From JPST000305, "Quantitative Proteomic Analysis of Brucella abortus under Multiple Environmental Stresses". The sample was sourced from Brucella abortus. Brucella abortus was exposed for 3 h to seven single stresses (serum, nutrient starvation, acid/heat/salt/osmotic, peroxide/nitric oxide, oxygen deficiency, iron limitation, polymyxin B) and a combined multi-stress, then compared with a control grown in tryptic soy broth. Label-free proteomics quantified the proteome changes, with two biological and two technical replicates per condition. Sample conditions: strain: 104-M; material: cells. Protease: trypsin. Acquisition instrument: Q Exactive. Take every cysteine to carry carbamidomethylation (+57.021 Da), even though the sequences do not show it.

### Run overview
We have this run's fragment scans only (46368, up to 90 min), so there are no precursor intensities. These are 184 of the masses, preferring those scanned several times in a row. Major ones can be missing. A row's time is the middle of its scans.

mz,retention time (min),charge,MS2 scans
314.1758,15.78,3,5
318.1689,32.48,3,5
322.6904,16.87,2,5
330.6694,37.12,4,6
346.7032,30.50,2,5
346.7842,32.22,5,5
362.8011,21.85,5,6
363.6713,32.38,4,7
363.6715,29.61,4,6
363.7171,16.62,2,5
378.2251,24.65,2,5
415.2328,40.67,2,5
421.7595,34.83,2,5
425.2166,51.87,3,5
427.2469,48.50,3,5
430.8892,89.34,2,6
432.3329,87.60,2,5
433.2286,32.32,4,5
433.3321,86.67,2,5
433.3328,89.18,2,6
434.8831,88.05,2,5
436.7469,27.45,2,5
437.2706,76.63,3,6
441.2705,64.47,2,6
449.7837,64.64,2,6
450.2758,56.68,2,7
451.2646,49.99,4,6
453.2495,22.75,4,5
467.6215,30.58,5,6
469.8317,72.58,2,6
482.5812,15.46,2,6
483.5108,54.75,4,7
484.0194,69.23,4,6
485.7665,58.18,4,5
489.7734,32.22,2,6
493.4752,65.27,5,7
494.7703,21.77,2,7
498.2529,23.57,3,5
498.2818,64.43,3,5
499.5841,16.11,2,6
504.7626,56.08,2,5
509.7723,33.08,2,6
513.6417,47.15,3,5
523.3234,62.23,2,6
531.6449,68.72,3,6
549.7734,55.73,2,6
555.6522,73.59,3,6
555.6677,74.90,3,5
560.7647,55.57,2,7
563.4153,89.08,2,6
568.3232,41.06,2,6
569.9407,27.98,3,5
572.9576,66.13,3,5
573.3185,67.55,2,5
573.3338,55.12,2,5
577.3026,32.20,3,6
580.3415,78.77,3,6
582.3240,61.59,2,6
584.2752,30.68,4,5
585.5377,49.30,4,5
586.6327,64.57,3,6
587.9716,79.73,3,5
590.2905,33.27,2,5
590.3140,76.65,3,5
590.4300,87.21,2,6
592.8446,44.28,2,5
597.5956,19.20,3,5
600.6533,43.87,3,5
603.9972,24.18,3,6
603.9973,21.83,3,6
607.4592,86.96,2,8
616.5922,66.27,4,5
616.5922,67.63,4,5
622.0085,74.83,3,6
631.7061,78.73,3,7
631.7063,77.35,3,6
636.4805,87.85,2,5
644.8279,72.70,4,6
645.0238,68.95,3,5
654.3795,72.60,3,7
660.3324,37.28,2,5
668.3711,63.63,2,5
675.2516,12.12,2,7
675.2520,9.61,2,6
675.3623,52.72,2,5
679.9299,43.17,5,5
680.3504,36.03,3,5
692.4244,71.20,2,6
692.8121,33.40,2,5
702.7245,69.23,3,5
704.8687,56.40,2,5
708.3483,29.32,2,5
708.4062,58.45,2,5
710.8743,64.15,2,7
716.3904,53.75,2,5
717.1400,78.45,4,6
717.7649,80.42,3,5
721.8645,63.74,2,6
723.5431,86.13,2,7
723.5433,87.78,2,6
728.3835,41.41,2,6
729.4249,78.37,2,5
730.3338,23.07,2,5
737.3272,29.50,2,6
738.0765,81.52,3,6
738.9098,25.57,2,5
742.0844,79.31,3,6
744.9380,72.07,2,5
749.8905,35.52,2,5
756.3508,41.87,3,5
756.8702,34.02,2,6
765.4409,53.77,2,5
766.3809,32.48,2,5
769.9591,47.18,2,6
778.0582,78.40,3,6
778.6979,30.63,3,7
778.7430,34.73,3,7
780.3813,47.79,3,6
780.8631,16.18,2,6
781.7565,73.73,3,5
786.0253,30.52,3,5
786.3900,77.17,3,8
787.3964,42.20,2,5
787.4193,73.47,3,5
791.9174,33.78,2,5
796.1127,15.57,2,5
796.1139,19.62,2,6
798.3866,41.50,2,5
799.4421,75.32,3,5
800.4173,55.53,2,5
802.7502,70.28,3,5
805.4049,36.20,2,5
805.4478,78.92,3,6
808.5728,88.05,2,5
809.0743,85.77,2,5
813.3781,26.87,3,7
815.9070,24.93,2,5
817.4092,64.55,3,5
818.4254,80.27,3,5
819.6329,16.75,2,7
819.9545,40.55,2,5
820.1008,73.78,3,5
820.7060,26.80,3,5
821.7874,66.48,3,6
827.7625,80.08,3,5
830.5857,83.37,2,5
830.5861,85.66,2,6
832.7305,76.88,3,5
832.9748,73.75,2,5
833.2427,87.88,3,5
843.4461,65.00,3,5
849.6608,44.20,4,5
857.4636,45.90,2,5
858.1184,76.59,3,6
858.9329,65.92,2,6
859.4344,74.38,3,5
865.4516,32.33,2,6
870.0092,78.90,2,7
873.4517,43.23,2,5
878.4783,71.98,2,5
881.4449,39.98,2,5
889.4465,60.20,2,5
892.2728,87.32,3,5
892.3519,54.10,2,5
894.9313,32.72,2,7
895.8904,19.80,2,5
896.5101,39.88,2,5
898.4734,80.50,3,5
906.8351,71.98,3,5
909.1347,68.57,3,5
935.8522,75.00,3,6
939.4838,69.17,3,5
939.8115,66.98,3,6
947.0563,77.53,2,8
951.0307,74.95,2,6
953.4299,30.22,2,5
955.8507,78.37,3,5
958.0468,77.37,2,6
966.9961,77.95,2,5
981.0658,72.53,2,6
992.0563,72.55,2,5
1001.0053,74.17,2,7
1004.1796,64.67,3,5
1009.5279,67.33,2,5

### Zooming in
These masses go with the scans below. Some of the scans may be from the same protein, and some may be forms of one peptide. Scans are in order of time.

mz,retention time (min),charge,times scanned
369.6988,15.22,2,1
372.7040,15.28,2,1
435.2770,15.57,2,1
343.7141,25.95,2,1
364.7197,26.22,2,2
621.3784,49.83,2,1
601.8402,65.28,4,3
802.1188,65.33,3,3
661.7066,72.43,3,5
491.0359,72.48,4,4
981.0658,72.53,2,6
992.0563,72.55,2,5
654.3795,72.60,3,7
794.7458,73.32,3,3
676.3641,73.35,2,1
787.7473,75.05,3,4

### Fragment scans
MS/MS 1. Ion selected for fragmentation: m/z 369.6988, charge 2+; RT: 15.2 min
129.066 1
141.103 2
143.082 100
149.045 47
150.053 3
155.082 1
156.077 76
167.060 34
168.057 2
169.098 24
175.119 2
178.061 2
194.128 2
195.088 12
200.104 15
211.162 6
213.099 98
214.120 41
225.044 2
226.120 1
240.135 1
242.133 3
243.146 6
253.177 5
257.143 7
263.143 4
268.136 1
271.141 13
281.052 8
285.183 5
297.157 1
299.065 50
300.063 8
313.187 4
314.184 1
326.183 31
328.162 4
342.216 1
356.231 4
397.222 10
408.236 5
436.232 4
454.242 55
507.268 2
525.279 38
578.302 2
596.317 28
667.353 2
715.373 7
Fragment ions: 156.077 [y1], 213.099 [y2], 326.183 [y3], 397.222 [y4], 454.242 [y5], 525.279 [y6], 263.143 [y6^2+], 596.317 [y7], 667.353 [y8], 143.082 [b2], 214.120 [b3], 195.088 [y2-H2O], 129.066 [internal AG], 200.104 [internal AAG], 271.141 [internal AAAG], 313.187 [internal AGAI]
Top candidate: AAAAGAIGH
How sure: very high, 99%
Protein: ATP synthase subunit beta (atpD, Q57B88)

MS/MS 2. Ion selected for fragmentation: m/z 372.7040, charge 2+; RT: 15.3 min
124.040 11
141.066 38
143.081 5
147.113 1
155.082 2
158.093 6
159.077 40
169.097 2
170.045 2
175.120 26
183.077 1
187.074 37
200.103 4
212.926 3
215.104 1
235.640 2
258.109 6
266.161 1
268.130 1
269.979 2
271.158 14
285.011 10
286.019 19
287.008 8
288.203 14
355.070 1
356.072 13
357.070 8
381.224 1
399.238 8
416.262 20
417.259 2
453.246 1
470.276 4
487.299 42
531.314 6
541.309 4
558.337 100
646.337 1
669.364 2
Fragment ions: 175.120 [y1], 288.203 [y2], 416.262 [y3], 487.299 [y4], 558.337 [y5], 187.074 [b2], 258.109 [b3], 158.093 [y1-NH3], 399.238 [y3-NH3], 470.276 [y4-NH3], 235.640 [y4-NH3^2+], 541.309 [y5-NH3], 271.158 [y5-NH3^2+], 669.364 [y6-H2O], 159.077 [a2], 143.081 [internal AA], 200.103 [internal AQ]
Top candidate: GEAAQLR
How sure: very high, 99%
Protein: Protein HflK (hlfK, Q57CB1)

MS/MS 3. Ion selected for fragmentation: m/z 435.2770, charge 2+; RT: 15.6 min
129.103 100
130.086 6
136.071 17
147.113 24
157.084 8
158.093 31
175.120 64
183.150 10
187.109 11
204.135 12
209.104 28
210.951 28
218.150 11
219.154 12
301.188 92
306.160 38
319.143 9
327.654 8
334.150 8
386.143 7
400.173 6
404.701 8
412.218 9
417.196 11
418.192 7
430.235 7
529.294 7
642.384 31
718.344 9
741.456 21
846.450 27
Fragment ions: 147.113 [y1], 204.135 [y2], 301.188 [y3], 430.235 [y4], 529.294 [y5], 642.384 [y6], 741.456 [y7], 129.103 [y1-H2O], 130.086 [y1-NH3], 187.109 [y2-NH3], 412.218 [y4-H2O]
Top candidate: KVIVEPGK
How sure: very high, 99%
Protein: Protein HflK (hlfK, Q57CB1)

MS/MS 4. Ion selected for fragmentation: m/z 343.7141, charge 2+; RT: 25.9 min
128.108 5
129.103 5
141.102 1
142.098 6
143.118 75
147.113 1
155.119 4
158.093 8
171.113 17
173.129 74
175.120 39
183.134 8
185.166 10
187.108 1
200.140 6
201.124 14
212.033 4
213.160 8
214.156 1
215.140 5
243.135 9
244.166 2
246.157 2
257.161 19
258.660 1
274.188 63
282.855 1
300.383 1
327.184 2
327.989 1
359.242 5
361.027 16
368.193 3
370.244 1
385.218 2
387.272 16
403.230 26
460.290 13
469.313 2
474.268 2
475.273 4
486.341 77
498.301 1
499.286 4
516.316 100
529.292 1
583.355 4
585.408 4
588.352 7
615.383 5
Fragment ions: 147.113 [y1], 244.166 [y2], 615.383 [y6], 200.140 [b2], 129.103 [y1-H2O]
Top candidate: AKAATPK
How sure: low, 45%
Alternative assignments: anything else (low, 55%)
Protein: ATP synthase subunit beta (atpD, Q57B88), if the peptide is right

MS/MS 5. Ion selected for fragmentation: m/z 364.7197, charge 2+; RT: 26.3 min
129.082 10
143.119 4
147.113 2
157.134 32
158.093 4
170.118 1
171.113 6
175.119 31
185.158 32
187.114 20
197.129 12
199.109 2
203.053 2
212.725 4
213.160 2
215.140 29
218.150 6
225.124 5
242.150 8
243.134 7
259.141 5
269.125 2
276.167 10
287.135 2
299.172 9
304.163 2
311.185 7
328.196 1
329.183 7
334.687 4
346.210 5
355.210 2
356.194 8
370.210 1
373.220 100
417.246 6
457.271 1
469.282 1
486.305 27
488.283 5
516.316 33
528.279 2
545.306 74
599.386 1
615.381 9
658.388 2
Fragment ions: none made
Top candidate: no reliable match

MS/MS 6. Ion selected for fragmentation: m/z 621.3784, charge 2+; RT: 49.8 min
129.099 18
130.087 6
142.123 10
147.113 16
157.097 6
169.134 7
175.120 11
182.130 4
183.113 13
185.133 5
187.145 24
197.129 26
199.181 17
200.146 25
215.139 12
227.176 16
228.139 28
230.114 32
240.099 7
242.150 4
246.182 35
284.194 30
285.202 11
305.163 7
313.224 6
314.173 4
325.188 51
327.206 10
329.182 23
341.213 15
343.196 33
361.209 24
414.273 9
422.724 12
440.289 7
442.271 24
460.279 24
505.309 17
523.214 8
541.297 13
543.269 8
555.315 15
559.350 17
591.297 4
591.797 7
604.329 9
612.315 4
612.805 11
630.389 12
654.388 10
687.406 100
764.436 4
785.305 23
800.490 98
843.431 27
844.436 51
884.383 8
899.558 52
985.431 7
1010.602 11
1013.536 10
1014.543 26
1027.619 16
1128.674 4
Fragment ions: 147.113 [y1], 246.182 [y2], 361.209 [y3], 460.279 [y4], 559.350 [y5], 630.389 [y6], 687.406 [y7], 800.490 [y8], 899.558 [y9], 1027.619 [y10], 1128.674 [y11], 215.139 [b2], 343.196 [b3], 442.271 [b4], 130.087 [y1-NH3], 1010.602 [y10-NH3], 505.309 [y10-H2O^2+], 197.129 [b2-H2O], 325.188 [b3-H2O], 187.145 [a2], 414.273 [a4], 230.114 [internal TQ], 242.150 [internal IGA], 314.173 [internal VVD], 327.206 [internal GAVV], 329.182 [internal TQV]
Top candidate: ITQVIGAVVDVK
How sure: very high, 99%
Protein: ATP synthase subunit beta (atpD, Q57B88)

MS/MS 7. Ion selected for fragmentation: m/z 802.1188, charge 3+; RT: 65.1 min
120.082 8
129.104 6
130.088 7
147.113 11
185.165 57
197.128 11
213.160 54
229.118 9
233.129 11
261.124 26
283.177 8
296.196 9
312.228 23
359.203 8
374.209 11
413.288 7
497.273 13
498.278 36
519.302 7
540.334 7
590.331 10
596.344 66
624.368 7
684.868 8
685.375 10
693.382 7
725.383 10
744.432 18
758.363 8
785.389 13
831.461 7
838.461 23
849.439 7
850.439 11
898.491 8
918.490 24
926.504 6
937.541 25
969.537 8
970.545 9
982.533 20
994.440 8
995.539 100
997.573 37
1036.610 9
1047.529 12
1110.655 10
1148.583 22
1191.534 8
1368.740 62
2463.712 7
Fragment ions: 147.113 [y1], 519.302 [y4], 785.389 [y6], 898.491 [y7], 995.539 [y8], 498.278 [y8^2+], 1368.740 [y11], 684.868 [y11^2+], 982.533 [y17^2+], 213.160 [b2], 312.228 [b3], 838.461 [b8], 937.541 [b9], 1036.610 [b10], 129.104 [y1-H2O], 130.088 [y1-NH3], 185.165 [a2], 197.128 [internal VP], 229.118 [internal VE], 233.129 [internal PY-CO], 261.124 [internal PY], 283.177 [internal PGK], 296.196 [internal VVP], 374.209 [internal PYL], 497.273 [internal PGKDV], 590.331 [internal PLHEL], 596.344 [internal PGKDVV], 685.375 [y11^2+ iso1]
Top candidate: VIVEPGKDVVPYLPLHELMQK
How sure: very high, 99%
Protein: Protein HflK (hlfK, Q57CB1)

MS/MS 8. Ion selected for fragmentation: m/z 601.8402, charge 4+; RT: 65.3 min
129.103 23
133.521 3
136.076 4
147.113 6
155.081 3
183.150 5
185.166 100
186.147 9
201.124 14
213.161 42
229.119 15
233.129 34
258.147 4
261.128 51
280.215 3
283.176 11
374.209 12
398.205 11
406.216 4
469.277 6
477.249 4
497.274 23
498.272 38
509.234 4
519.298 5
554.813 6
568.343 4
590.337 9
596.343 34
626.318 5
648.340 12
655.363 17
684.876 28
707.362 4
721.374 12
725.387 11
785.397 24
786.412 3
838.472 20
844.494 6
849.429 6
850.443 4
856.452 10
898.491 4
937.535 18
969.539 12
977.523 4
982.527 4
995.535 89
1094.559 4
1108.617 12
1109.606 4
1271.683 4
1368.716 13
The same neutral mass as scan 7, in a different charge state and at about the same time. Recurring here: scan 7's y4, y6, y7, y8, y8^2+, y11, y11^2+ and y17^2+.
Fragment ions: 147.113 [y1], 406.216 [y3], 519.298 [y4], 648.340 [y5], 785.397 [y6], 898.491 [y7], 995.535 [y8], 498.272 [y8^2+], 1108.617 [y9], 554.813 [y9^2+], 1271.683 [y10], 1368.716 [y11], 684.876 [y11^2+], 982.527 [y17^2+], 655.363 [y17^3+], 213.161 [b2], 838.472 [b8], 937.535 [b9], 469.277 [b9^2+], 129.103 [y1-H2O], 258.147 [y2-NH3], 977.523 [y8-H2O], 725.387 [y12-H2O^2+], 185.166 [a2], 155.081 [internal PG], 201.124 [internal VE-CO], 229.119 [internal VE], 283.176 [internal PGK], 374.209 [internal PYL], 398.205 [internal PGKD], 477.249 [internal PLHE], 497.274 [internal PGKDV], 596.343 [internal PGKDVV], 721.374 [internal PLHELM], 136.076 [Y immonium]
Top candidate: VIVEPGKDVVPYLPLHELMQK
How sure: very high, 99%
Protein: Protein HflK (hlfK, Q57CB1)

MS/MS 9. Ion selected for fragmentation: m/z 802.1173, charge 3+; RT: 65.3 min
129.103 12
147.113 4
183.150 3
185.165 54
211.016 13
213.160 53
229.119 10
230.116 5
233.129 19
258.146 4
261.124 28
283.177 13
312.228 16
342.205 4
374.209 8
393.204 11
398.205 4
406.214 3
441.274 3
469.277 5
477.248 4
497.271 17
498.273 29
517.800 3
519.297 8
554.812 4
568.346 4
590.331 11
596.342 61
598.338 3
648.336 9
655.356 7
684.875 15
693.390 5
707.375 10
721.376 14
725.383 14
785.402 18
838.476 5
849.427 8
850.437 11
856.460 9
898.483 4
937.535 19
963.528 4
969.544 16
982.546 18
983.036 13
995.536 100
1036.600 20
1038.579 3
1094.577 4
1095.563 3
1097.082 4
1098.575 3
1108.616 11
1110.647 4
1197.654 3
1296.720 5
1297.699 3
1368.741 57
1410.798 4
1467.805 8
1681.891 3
The same neutral mass as scan 8, in a different charge state and at about the same time. The peaks in common include scan 8's y7, y8, y8^2+, y9, y9^2+, y11, y11^2+ and y17^2+.
Fragment ions: 147.113 [y1], 406.214 [y3], 519.297 [y4], 648.336 [y5], 785.402 [y6], 393.204 [y6^2+], 898.483 [y7], 995.536 [y8], 498.273 [y8^2+], 1108.616 [y9], 554.812 [y9^2+], 1368.741 [y11], 684.875 [y11^2+], 1467.805 [y12], 1681.891 [y14], 982.546 [y17^2+], 213.160 [b2], 312.228 [b3], 441.274 [b4], 838.476 [b8], 937.535 [b9], 469.277 [b9^2+], 1036.600 [b10], 1296.720 [b12], 129.103 [y1-H2O], 258.146 [y2-NH3], 185.165 [a2], 229.119 [internal VE], 233.129 [internal PY-CO], 261.124 [internal PY], 283.177 [internal PGK], 342.205 [internal IVE], 374.209 [internal PYL], 398.205 [internal PGKD], 477.248 [internal PLHE], 497.271 [internal PGKDV], 590.331 [internal PLHEL], 596.342 [internal PGKDVV], 721.376 [internal PLHELM]
Top candidate: VIVEPGKDVVPYLPLHELMQK
How sure: very high, 99%
Protein: Protein HflK (hlfK, Q57CB1)

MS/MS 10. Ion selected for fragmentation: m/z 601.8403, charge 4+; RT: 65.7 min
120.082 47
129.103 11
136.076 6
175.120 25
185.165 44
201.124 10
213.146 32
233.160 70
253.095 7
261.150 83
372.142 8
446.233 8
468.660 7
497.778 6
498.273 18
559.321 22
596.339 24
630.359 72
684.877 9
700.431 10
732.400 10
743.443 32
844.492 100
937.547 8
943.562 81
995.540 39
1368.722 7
The same precursor as scan 8 and at about the same time. Recurring here: that scan's b9, y8, y8^2+, y11 and y11^2+.
Fragment ions: 995.540 [y8], 498.273 [y8^2+], 1368.722 [y11], 684.877 [y11^2+], 937.547 [b9], 129.103 [y1-H2O], 185.165 [a2], 136.076 [Y immonium]
Top candidate: VIVEPGKDVVPYLPLHELMQK
How sure: low, 60%
Alternative assignments: anything else (low, 40%)
Protein: Protein HflK (hlfK, Q57CB1), if the peptide is right

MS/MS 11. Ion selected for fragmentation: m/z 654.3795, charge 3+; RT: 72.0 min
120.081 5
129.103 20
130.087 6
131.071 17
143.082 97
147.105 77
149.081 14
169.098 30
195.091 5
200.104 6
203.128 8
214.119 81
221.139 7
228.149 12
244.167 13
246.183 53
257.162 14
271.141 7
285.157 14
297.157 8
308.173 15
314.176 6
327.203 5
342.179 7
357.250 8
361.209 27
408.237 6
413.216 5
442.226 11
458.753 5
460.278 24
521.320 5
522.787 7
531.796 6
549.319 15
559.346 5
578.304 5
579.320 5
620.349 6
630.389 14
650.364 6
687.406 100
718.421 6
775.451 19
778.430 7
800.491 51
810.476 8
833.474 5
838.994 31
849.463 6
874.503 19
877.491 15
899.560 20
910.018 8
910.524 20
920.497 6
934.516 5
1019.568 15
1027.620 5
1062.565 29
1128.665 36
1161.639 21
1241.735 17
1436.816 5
Compared with scan 6, the neutral mass is about 719.37 Da heavier. Recurring here: that scan's y4, y5, y6, y7, y8, y9, y10 and y11. Moved by the same mass: scan 6's b2 to 934.516 (b11 here), b3 to 1062.565 (b12 here), b4 to 1161.639 (b13 here).
Fragment ions: 246.183 [y2], 361.209 [y3], 460.278 [y4], 559.346 [y5], 630.389 [y6], 687.406 [y7], 800.491 [y8], 899.560 [y9], 1027.620 [y10], 1128.665 [y11], 718.421 [y14^2+], 810.476 [y16^2+], 838.994 [y17^2+], 874.503 [y18^2+], 910.018 [y19^2+], 143.082 [b2], 214.119 [b3], 285.157 [b4], 342.179 [b5], 413.216 [b6], 833.474 [b10], 934.516 [b11], 1062.565 [b12], 531.796 [b12^2+], 1161.639 [b13], 129.103 [y1-H2O], 130.087 [y1-NH3], 408.237 [b10-H2O^2+], 458.753 [b11-H2O^2+], 522.787 [b12-H2O^2+], 849.463 [b19-H2O^2+], 257.162 [a4], 200.104 [internal AAG], 271.141 [internal AAAG], 308.173 [internal IGH], 327.203 [internal GAVV]
Top candidate: AAAAGAIGHITQVIGAVVDVK
How sure: very high, 99%
Protein: ATP synthase subunit beta (atpD, Q57B88)

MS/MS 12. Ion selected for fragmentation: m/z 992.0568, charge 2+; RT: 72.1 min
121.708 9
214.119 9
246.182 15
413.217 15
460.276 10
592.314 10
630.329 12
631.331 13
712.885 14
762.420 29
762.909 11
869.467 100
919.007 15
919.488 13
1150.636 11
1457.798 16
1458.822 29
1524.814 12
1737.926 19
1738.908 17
Fragment ions: none made
Top candidate: not identified

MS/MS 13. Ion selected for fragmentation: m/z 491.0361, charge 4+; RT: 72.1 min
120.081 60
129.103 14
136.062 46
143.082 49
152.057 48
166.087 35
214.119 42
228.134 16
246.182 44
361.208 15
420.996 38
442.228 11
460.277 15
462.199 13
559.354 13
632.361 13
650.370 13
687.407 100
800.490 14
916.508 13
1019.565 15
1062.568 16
Same neutral mass as scan 11, at another charge and at about the same time. The peaks in common include that scan's b3, b12, y2, y3, y4, y5, y7 and y8.
Fragment ions: 246.182 [y2], 361.208 [y3], 460.277 [y4], 559.354 [y5], 687.407 [y7], 800.490 [y8], 143.082 [b2], 214.119 [b3], 1062.568 [b12], 129.103 [y1-H2O], 916.508 [b11-H2O], 228.134 [internal QV]
Top candidate: AAAAGAIGHITQVIGAVVDVK
How sure: high, 90%
Protein: ATP synthase subunit beta (atpD, Q57B88)

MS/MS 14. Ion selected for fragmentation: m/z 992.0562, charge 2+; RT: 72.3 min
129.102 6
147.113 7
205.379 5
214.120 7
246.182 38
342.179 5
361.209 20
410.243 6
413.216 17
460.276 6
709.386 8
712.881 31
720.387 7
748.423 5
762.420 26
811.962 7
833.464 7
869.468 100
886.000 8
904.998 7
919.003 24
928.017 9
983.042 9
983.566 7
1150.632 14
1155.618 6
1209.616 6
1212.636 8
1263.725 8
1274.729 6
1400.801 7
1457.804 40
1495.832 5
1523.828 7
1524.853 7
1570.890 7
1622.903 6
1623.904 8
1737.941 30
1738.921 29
Fragment ions: none made
Top candidate: unidentified

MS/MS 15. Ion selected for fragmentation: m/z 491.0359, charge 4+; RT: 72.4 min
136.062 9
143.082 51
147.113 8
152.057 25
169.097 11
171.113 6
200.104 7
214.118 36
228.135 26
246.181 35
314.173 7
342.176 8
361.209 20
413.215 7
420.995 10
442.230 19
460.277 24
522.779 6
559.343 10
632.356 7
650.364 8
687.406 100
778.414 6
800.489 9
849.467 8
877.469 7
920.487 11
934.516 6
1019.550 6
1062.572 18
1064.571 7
The same precursor as scan 13 and at about the same time. Recurring here: scan 13's b3, b12, y2, y3, y4, y5, y7 and y8.
Fragment ions: 147.113 [y1], 246.181 [y2], 361.209 [y3], 460.277 [y4], 559.343 [y5], 687.406 [y7], 800.489 [y8], 143.082 [b2], 214.118 [b3], 342.176 [b5], 413.215 [b6], 934.516 [b11], 1062.572 [b12], 522.779 [b12-H2O^2+], 849.467 [b19-H2O^2+], 171.113 [internal IG], 200.104 [internal AAG], 228.135 [internal QV], 314.173 [internal VVD]
Top candidate: AAAAGAIGHITQVIGAVVDVK
How sure: very high, 99%
Protein: ATP synthase subunit beta (atpD, Q57B88)

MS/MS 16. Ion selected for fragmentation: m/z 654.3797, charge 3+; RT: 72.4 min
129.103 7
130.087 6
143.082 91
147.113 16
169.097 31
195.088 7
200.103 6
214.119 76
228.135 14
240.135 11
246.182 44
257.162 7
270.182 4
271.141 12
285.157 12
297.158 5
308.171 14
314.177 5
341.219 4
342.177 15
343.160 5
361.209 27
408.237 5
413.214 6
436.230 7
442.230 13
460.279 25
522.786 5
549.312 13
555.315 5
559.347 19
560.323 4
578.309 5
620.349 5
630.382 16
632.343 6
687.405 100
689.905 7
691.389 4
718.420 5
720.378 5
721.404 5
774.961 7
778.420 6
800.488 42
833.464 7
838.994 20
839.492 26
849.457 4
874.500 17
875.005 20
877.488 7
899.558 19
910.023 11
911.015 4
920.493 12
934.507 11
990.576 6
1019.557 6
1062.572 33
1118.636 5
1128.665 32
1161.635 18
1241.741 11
Same precursor as scan 11 and at about the same time. Shared peaks include scan 11's y7, y8, y9, y11, y14^2+, y17^2+, y18^2+ and y19^2+.
Fragment ions: 147.113 [y1], 246.182 [y2], 361.209 [y3], 460.279 [y4], 559.347 [y5], 630.382 [y6], 687.405 [y7], 800.488 [y8], 899.558 [y9], 1128.665 [y11], 1241.741 [y12], 689.905 [y13^2+], 718.420 [y14^2+], 774.961 [y15^2+], 838.994 [y17^2+], 874.500 [y18^2+], 910.023 [y19^2+], 143.082 [b2], 214.119 [b3], 285.157 [b4], 342.177 [b5], 413.214 [b6], 720.378 [b9], 833.464 [b10], 934.507 [b11], 1062.572 [b12], 1161.635 [b13], 129.103 [y1-H2O], 130.087 [y1-NH3], 408.237 [b10-H2O^2+], 522.786 [b12-H2O^2+], 257.162 [a4], 195.088 [internal GH], 200.103 [internal AAG], 228.135 [internal QV], 270.182 [internal VIG], 271.141 [internal AAAG], 308.171 [internal IGH], 341.219 [internal QVI], 839.492 [y17^2+ iso1], 875.005 [y18^2+ iso1]
Top candidate: AAAAGAIGHITQVIGAVVDVK
How sure: very high, 99%
Protein: ATP synthase subunit beta (atpD, Q57B88)

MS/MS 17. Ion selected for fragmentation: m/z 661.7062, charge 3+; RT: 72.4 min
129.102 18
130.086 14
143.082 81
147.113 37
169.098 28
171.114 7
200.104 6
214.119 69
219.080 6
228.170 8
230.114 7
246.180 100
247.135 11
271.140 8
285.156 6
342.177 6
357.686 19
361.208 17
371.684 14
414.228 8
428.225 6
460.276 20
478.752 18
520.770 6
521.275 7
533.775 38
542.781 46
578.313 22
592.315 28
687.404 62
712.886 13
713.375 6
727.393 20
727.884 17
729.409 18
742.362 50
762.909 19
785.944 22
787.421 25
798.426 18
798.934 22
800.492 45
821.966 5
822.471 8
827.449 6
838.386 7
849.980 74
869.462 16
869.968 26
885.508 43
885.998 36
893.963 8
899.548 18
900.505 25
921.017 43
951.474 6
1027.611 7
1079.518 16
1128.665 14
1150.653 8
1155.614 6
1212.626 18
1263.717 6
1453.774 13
Fragment ions: none made
Top candidate: no peptide assigned

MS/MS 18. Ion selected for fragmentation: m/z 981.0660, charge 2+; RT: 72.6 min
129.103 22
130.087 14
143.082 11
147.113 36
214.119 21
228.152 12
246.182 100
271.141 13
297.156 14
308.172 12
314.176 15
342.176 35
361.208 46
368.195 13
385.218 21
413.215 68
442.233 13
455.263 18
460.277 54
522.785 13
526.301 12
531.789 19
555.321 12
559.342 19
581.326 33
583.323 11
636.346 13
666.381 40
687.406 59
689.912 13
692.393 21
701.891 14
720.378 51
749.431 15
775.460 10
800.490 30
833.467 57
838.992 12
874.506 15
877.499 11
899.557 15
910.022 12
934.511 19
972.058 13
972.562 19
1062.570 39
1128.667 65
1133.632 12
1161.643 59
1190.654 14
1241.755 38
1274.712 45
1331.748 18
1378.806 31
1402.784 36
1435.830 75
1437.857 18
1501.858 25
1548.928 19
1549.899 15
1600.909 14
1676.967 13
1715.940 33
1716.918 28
Same neutral mass as scan 16, at another charge and at about the same time. The peaks in common include scan 16's y8, y9, y11, y12, y13^2+, y17^2+, y18^2+ and y19^2+.
Fragment ions: 147.113 [y1], 246.182 [y2], 361.208 [y3], 460.277 [y4], 559.342 [y5], 687.406 [y7], 800.490 [y8], 899.557 [y9], 1128.667 [y11], 1241.755 [y12], 1378.806 [y13], 689.912 [y13^2+], 1435.830 [y14], 1548.928 [y15], 1676.967 [y17], 838.992 [y17^2+], 874.506 [y18^2+], 910.022 [y19^2+], 143.082 [b2], 214.119 [b3], 342.176 [b5], 413.215 [b6], 526.301 [b7], 583.323 [b8], 720.378 [b9], 833.467 [b10], 934.511 [b11], 1062.570 [b12], 531.789 [b12^2+], 1161.643 [b13], 581.326 [b13^2+], 1274.712 [b14], 1331.748 [b15], 666.381 [b15^2+], 1402.784 [b16], 701.891 [b16^2+], 1501.858 [b17], 1600.909 [b18], 1715.940 [b19], 129.103 [y1-H2O], 130.087 [y1-NH3], 522.785 [b12-H2O^2+], 385.218 [a6], 972.058 [prec-H2O^2+], 972.562 [prec-NH3^2+], 271.141 [internal AAAG], 308.172 [internal IGH]
Top candidate: AAAAGAIGHITQVIGAVVDVK
How sure: very high, 99%
Protein: ATP synthase subunit beta (atpD, Q57B88)

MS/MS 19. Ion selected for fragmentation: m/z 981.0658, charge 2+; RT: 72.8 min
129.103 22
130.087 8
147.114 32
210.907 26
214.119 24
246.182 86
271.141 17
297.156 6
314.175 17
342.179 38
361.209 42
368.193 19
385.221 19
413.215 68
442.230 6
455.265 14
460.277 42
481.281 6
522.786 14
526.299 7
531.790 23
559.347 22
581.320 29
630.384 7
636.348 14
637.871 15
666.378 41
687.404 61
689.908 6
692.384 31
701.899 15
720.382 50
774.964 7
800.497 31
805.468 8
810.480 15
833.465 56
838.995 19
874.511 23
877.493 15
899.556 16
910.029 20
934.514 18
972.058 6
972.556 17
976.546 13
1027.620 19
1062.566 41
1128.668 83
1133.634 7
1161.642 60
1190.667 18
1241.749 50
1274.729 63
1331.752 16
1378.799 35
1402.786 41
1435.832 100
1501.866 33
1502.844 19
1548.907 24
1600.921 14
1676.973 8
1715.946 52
Same neutral mass as scan 16, in a different charge state and at about the same time. Recurring here: that scan's y9, y11, y12, y13^2+, y15^2+, y17^2+, y18^2+ and y19^2+.
Fragment ions: 147.114 [y1], 246.182 [y2], 361.209 [y3], 460.277 [y4], 559.347 [y5], 630.384 [y6], 687.404 [y7], 800.497 [y8], 899.556 [y9], 1027.620 [y10], 1128.668 [y11], 1241.749 [y12], 1378.799 [y13], 689.908 [y13^2+], 1435.832 [y14], 1548.907 [y15], 774.964 [y15^2+], 810.480 [y16^2+], 1676.973 [y17], 838.995 [y17^2+], 874.511 [y18^2+], 910.029 [y19^2+], 214.119 [b3], 342.179 [b5], 413.215 [b6], 526.299 [b7], 720.382 [b9], 833.465 [b10], 934.514 [b11], 1062.566 [b12], 531.790 [b12^2+], 1161.642 [b13], 581.320 [b13^2+], 1274.729 [b14], 637.871 [b14^2+], 1331.752 [b15], 666.378 [b15^2+], 1402.786 [b16], 701.899 [b16^2+], 1501.866 [b17], 1600.921 [b18], 1715.946 [b19], 129.103 [y1-H2O], 130.087 [y1-NH3], 522.786 [b12-H2O^2+], 385.221 [a6], 692.384 [a9], 805.468 [a10], 972.058 [prec-H2O^2+], 972.556 [prec-NH3^2+], 271.141 [internal AAAG], 314.175 [internal VVD]
Top candidate: AAAAGAIGHITQVIGAVVDVK
How sure: very high, 99%
Protein: ATP synthase subunit beta (atpD, Q57B88)

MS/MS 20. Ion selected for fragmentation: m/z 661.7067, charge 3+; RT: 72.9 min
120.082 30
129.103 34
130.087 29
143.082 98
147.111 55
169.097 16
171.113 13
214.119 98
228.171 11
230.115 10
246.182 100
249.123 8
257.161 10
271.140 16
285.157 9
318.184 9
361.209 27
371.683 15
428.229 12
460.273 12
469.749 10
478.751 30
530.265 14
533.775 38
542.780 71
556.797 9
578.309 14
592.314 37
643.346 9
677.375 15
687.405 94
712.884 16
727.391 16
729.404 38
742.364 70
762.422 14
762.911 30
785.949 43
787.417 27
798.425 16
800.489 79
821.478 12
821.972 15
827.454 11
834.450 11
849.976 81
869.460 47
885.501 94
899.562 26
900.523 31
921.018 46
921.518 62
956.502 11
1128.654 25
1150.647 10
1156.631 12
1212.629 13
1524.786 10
Fragment ions: none made
Top candidate: unknown

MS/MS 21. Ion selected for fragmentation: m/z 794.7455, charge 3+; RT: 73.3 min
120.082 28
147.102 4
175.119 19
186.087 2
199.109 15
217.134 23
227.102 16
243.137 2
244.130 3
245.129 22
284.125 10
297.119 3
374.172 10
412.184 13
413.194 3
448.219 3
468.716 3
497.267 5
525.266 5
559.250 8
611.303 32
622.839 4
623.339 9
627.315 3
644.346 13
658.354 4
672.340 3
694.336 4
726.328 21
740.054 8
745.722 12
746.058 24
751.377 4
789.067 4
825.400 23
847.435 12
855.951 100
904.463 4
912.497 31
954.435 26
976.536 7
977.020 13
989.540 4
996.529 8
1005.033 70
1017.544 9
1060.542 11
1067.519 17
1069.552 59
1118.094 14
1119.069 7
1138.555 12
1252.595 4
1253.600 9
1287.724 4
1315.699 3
Fragment ions: none made
Top candidate: not identified

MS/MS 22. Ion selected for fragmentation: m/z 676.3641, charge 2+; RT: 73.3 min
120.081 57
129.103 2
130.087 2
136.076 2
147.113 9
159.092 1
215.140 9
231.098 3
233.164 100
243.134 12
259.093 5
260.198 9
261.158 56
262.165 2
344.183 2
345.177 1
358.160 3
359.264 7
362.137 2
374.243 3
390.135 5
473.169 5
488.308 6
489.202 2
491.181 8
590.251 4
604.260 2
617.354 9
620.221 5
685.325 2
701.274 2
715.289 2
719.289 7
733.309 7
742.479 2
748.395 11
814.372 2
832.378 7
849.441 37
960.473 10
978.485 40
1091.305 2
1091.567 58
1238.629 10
Fragment ions: 147.113 [y1], 260.198 [y2], 359.264 [y3], 488.308 [y4], 617.354 [y5], 748.395 [y6], 849.441 [y7], 978.485 [y8], 1091.567 [y9], 1238.629 [y10], 261.158 [b2], 374.243 [b3], 129.103 [y1-H2O], 130.087 [y1-NH3], 960.473 [y8-H2O], 233.164 [a2], 215.140 [internal LE-CO], 231.098 [internal ET], 243.134 [internal LE], 259.093 [internal EE], 344.183 [internal LET], 358.160 [internal EEV], 362.137 [internal ETM], 390.135 [internal MEE], 489.202 [internal MEEV], 491.181 [internal ETME], 120.081 [F immonium]
Top candidate: LFLETMEEVLK
How sure: very high, 99%
Protein: Protein HflK (hlfK, Q57CB1)

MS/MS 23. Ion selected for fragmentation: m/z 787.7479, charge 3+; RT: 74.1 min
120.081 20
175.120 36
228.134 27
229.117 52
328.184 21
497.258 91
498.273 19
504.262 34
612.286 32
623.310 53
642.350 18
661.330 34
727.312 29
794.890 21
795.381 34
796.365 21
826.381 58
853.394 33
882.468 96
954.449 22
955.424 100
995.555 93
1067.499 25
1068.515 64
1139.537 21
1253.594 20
Fragment ions: 175.120 [y1], 497.258 [y4], 612.286 [y5], 727.312 [y6], 826.381 [y7], 955.424 [y8], 1068.515 [y9], 1139.537 [y10], 1253.594 [y11], 882.468 [b8], 995.555 [b9], 228.134 [internal LN], 229.117 [internal EV], 120.081 [F immonium]
Top candidate: FPEGQLPLILNALEVDN(+0.98)QGHR
How sure: very high, 98%
Protein: ATP synthase subunit beta (atpD, Q57B88)

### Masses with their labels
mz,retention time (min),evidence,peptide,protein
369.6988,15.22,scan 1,AAAAGAIGH,atpD
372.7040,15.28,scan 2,GEAAQLR,hlfK
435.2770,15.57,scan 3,KVIVEPGK,hlfK
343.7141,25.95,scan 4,AKAATPK (only a guess),"atpD, if the peptide is right"
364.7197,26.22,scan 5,unknown,-
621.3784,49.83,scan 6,ITQVIGAVVDVK,atpD
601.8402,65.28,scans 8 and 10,VIVEPGKDVVPYLPLHELMQK,hlfK
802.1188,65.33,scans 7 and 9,VIVEPGKDVVPYLPLHELMQK,hlfK
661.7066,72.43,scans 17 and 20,unknown,-
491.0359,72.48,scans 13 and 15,AAAAGAIGHITQVIGAVVDVK,atpD
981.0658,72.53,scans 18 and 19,AAAAGAIGHITQVIGAVVDVK,atpD
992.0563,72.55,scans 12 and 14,unknown,-
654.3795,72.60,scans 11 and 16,AAAAGAIGHITQVIGAVVDVK,atpD
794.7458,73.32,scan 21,unknown,-
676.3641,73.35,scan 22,LFLETMEEVLK,hlfK
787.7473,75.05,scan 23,FPEGQLPLILNALEVDN(+0.98)QGHR,atpD

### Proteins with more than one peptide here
- Scans 1, 6, 11, 13, 15, 16, 18, 19 and 23: 4 peptides of ATP synthase subunit beta (atpD, Q57B88). These scans cover residues 46-87 of its 521 residues. Scan 4 may belong here too.
- Scans 2, 3, 7, 8, 9 and 22: 4 peptides of Protein HflK (hlfK, Q57CB1). These scans cover residues 284-290, 329-339 and 343-364 of its 384 residues. Scan 10 may belong here too.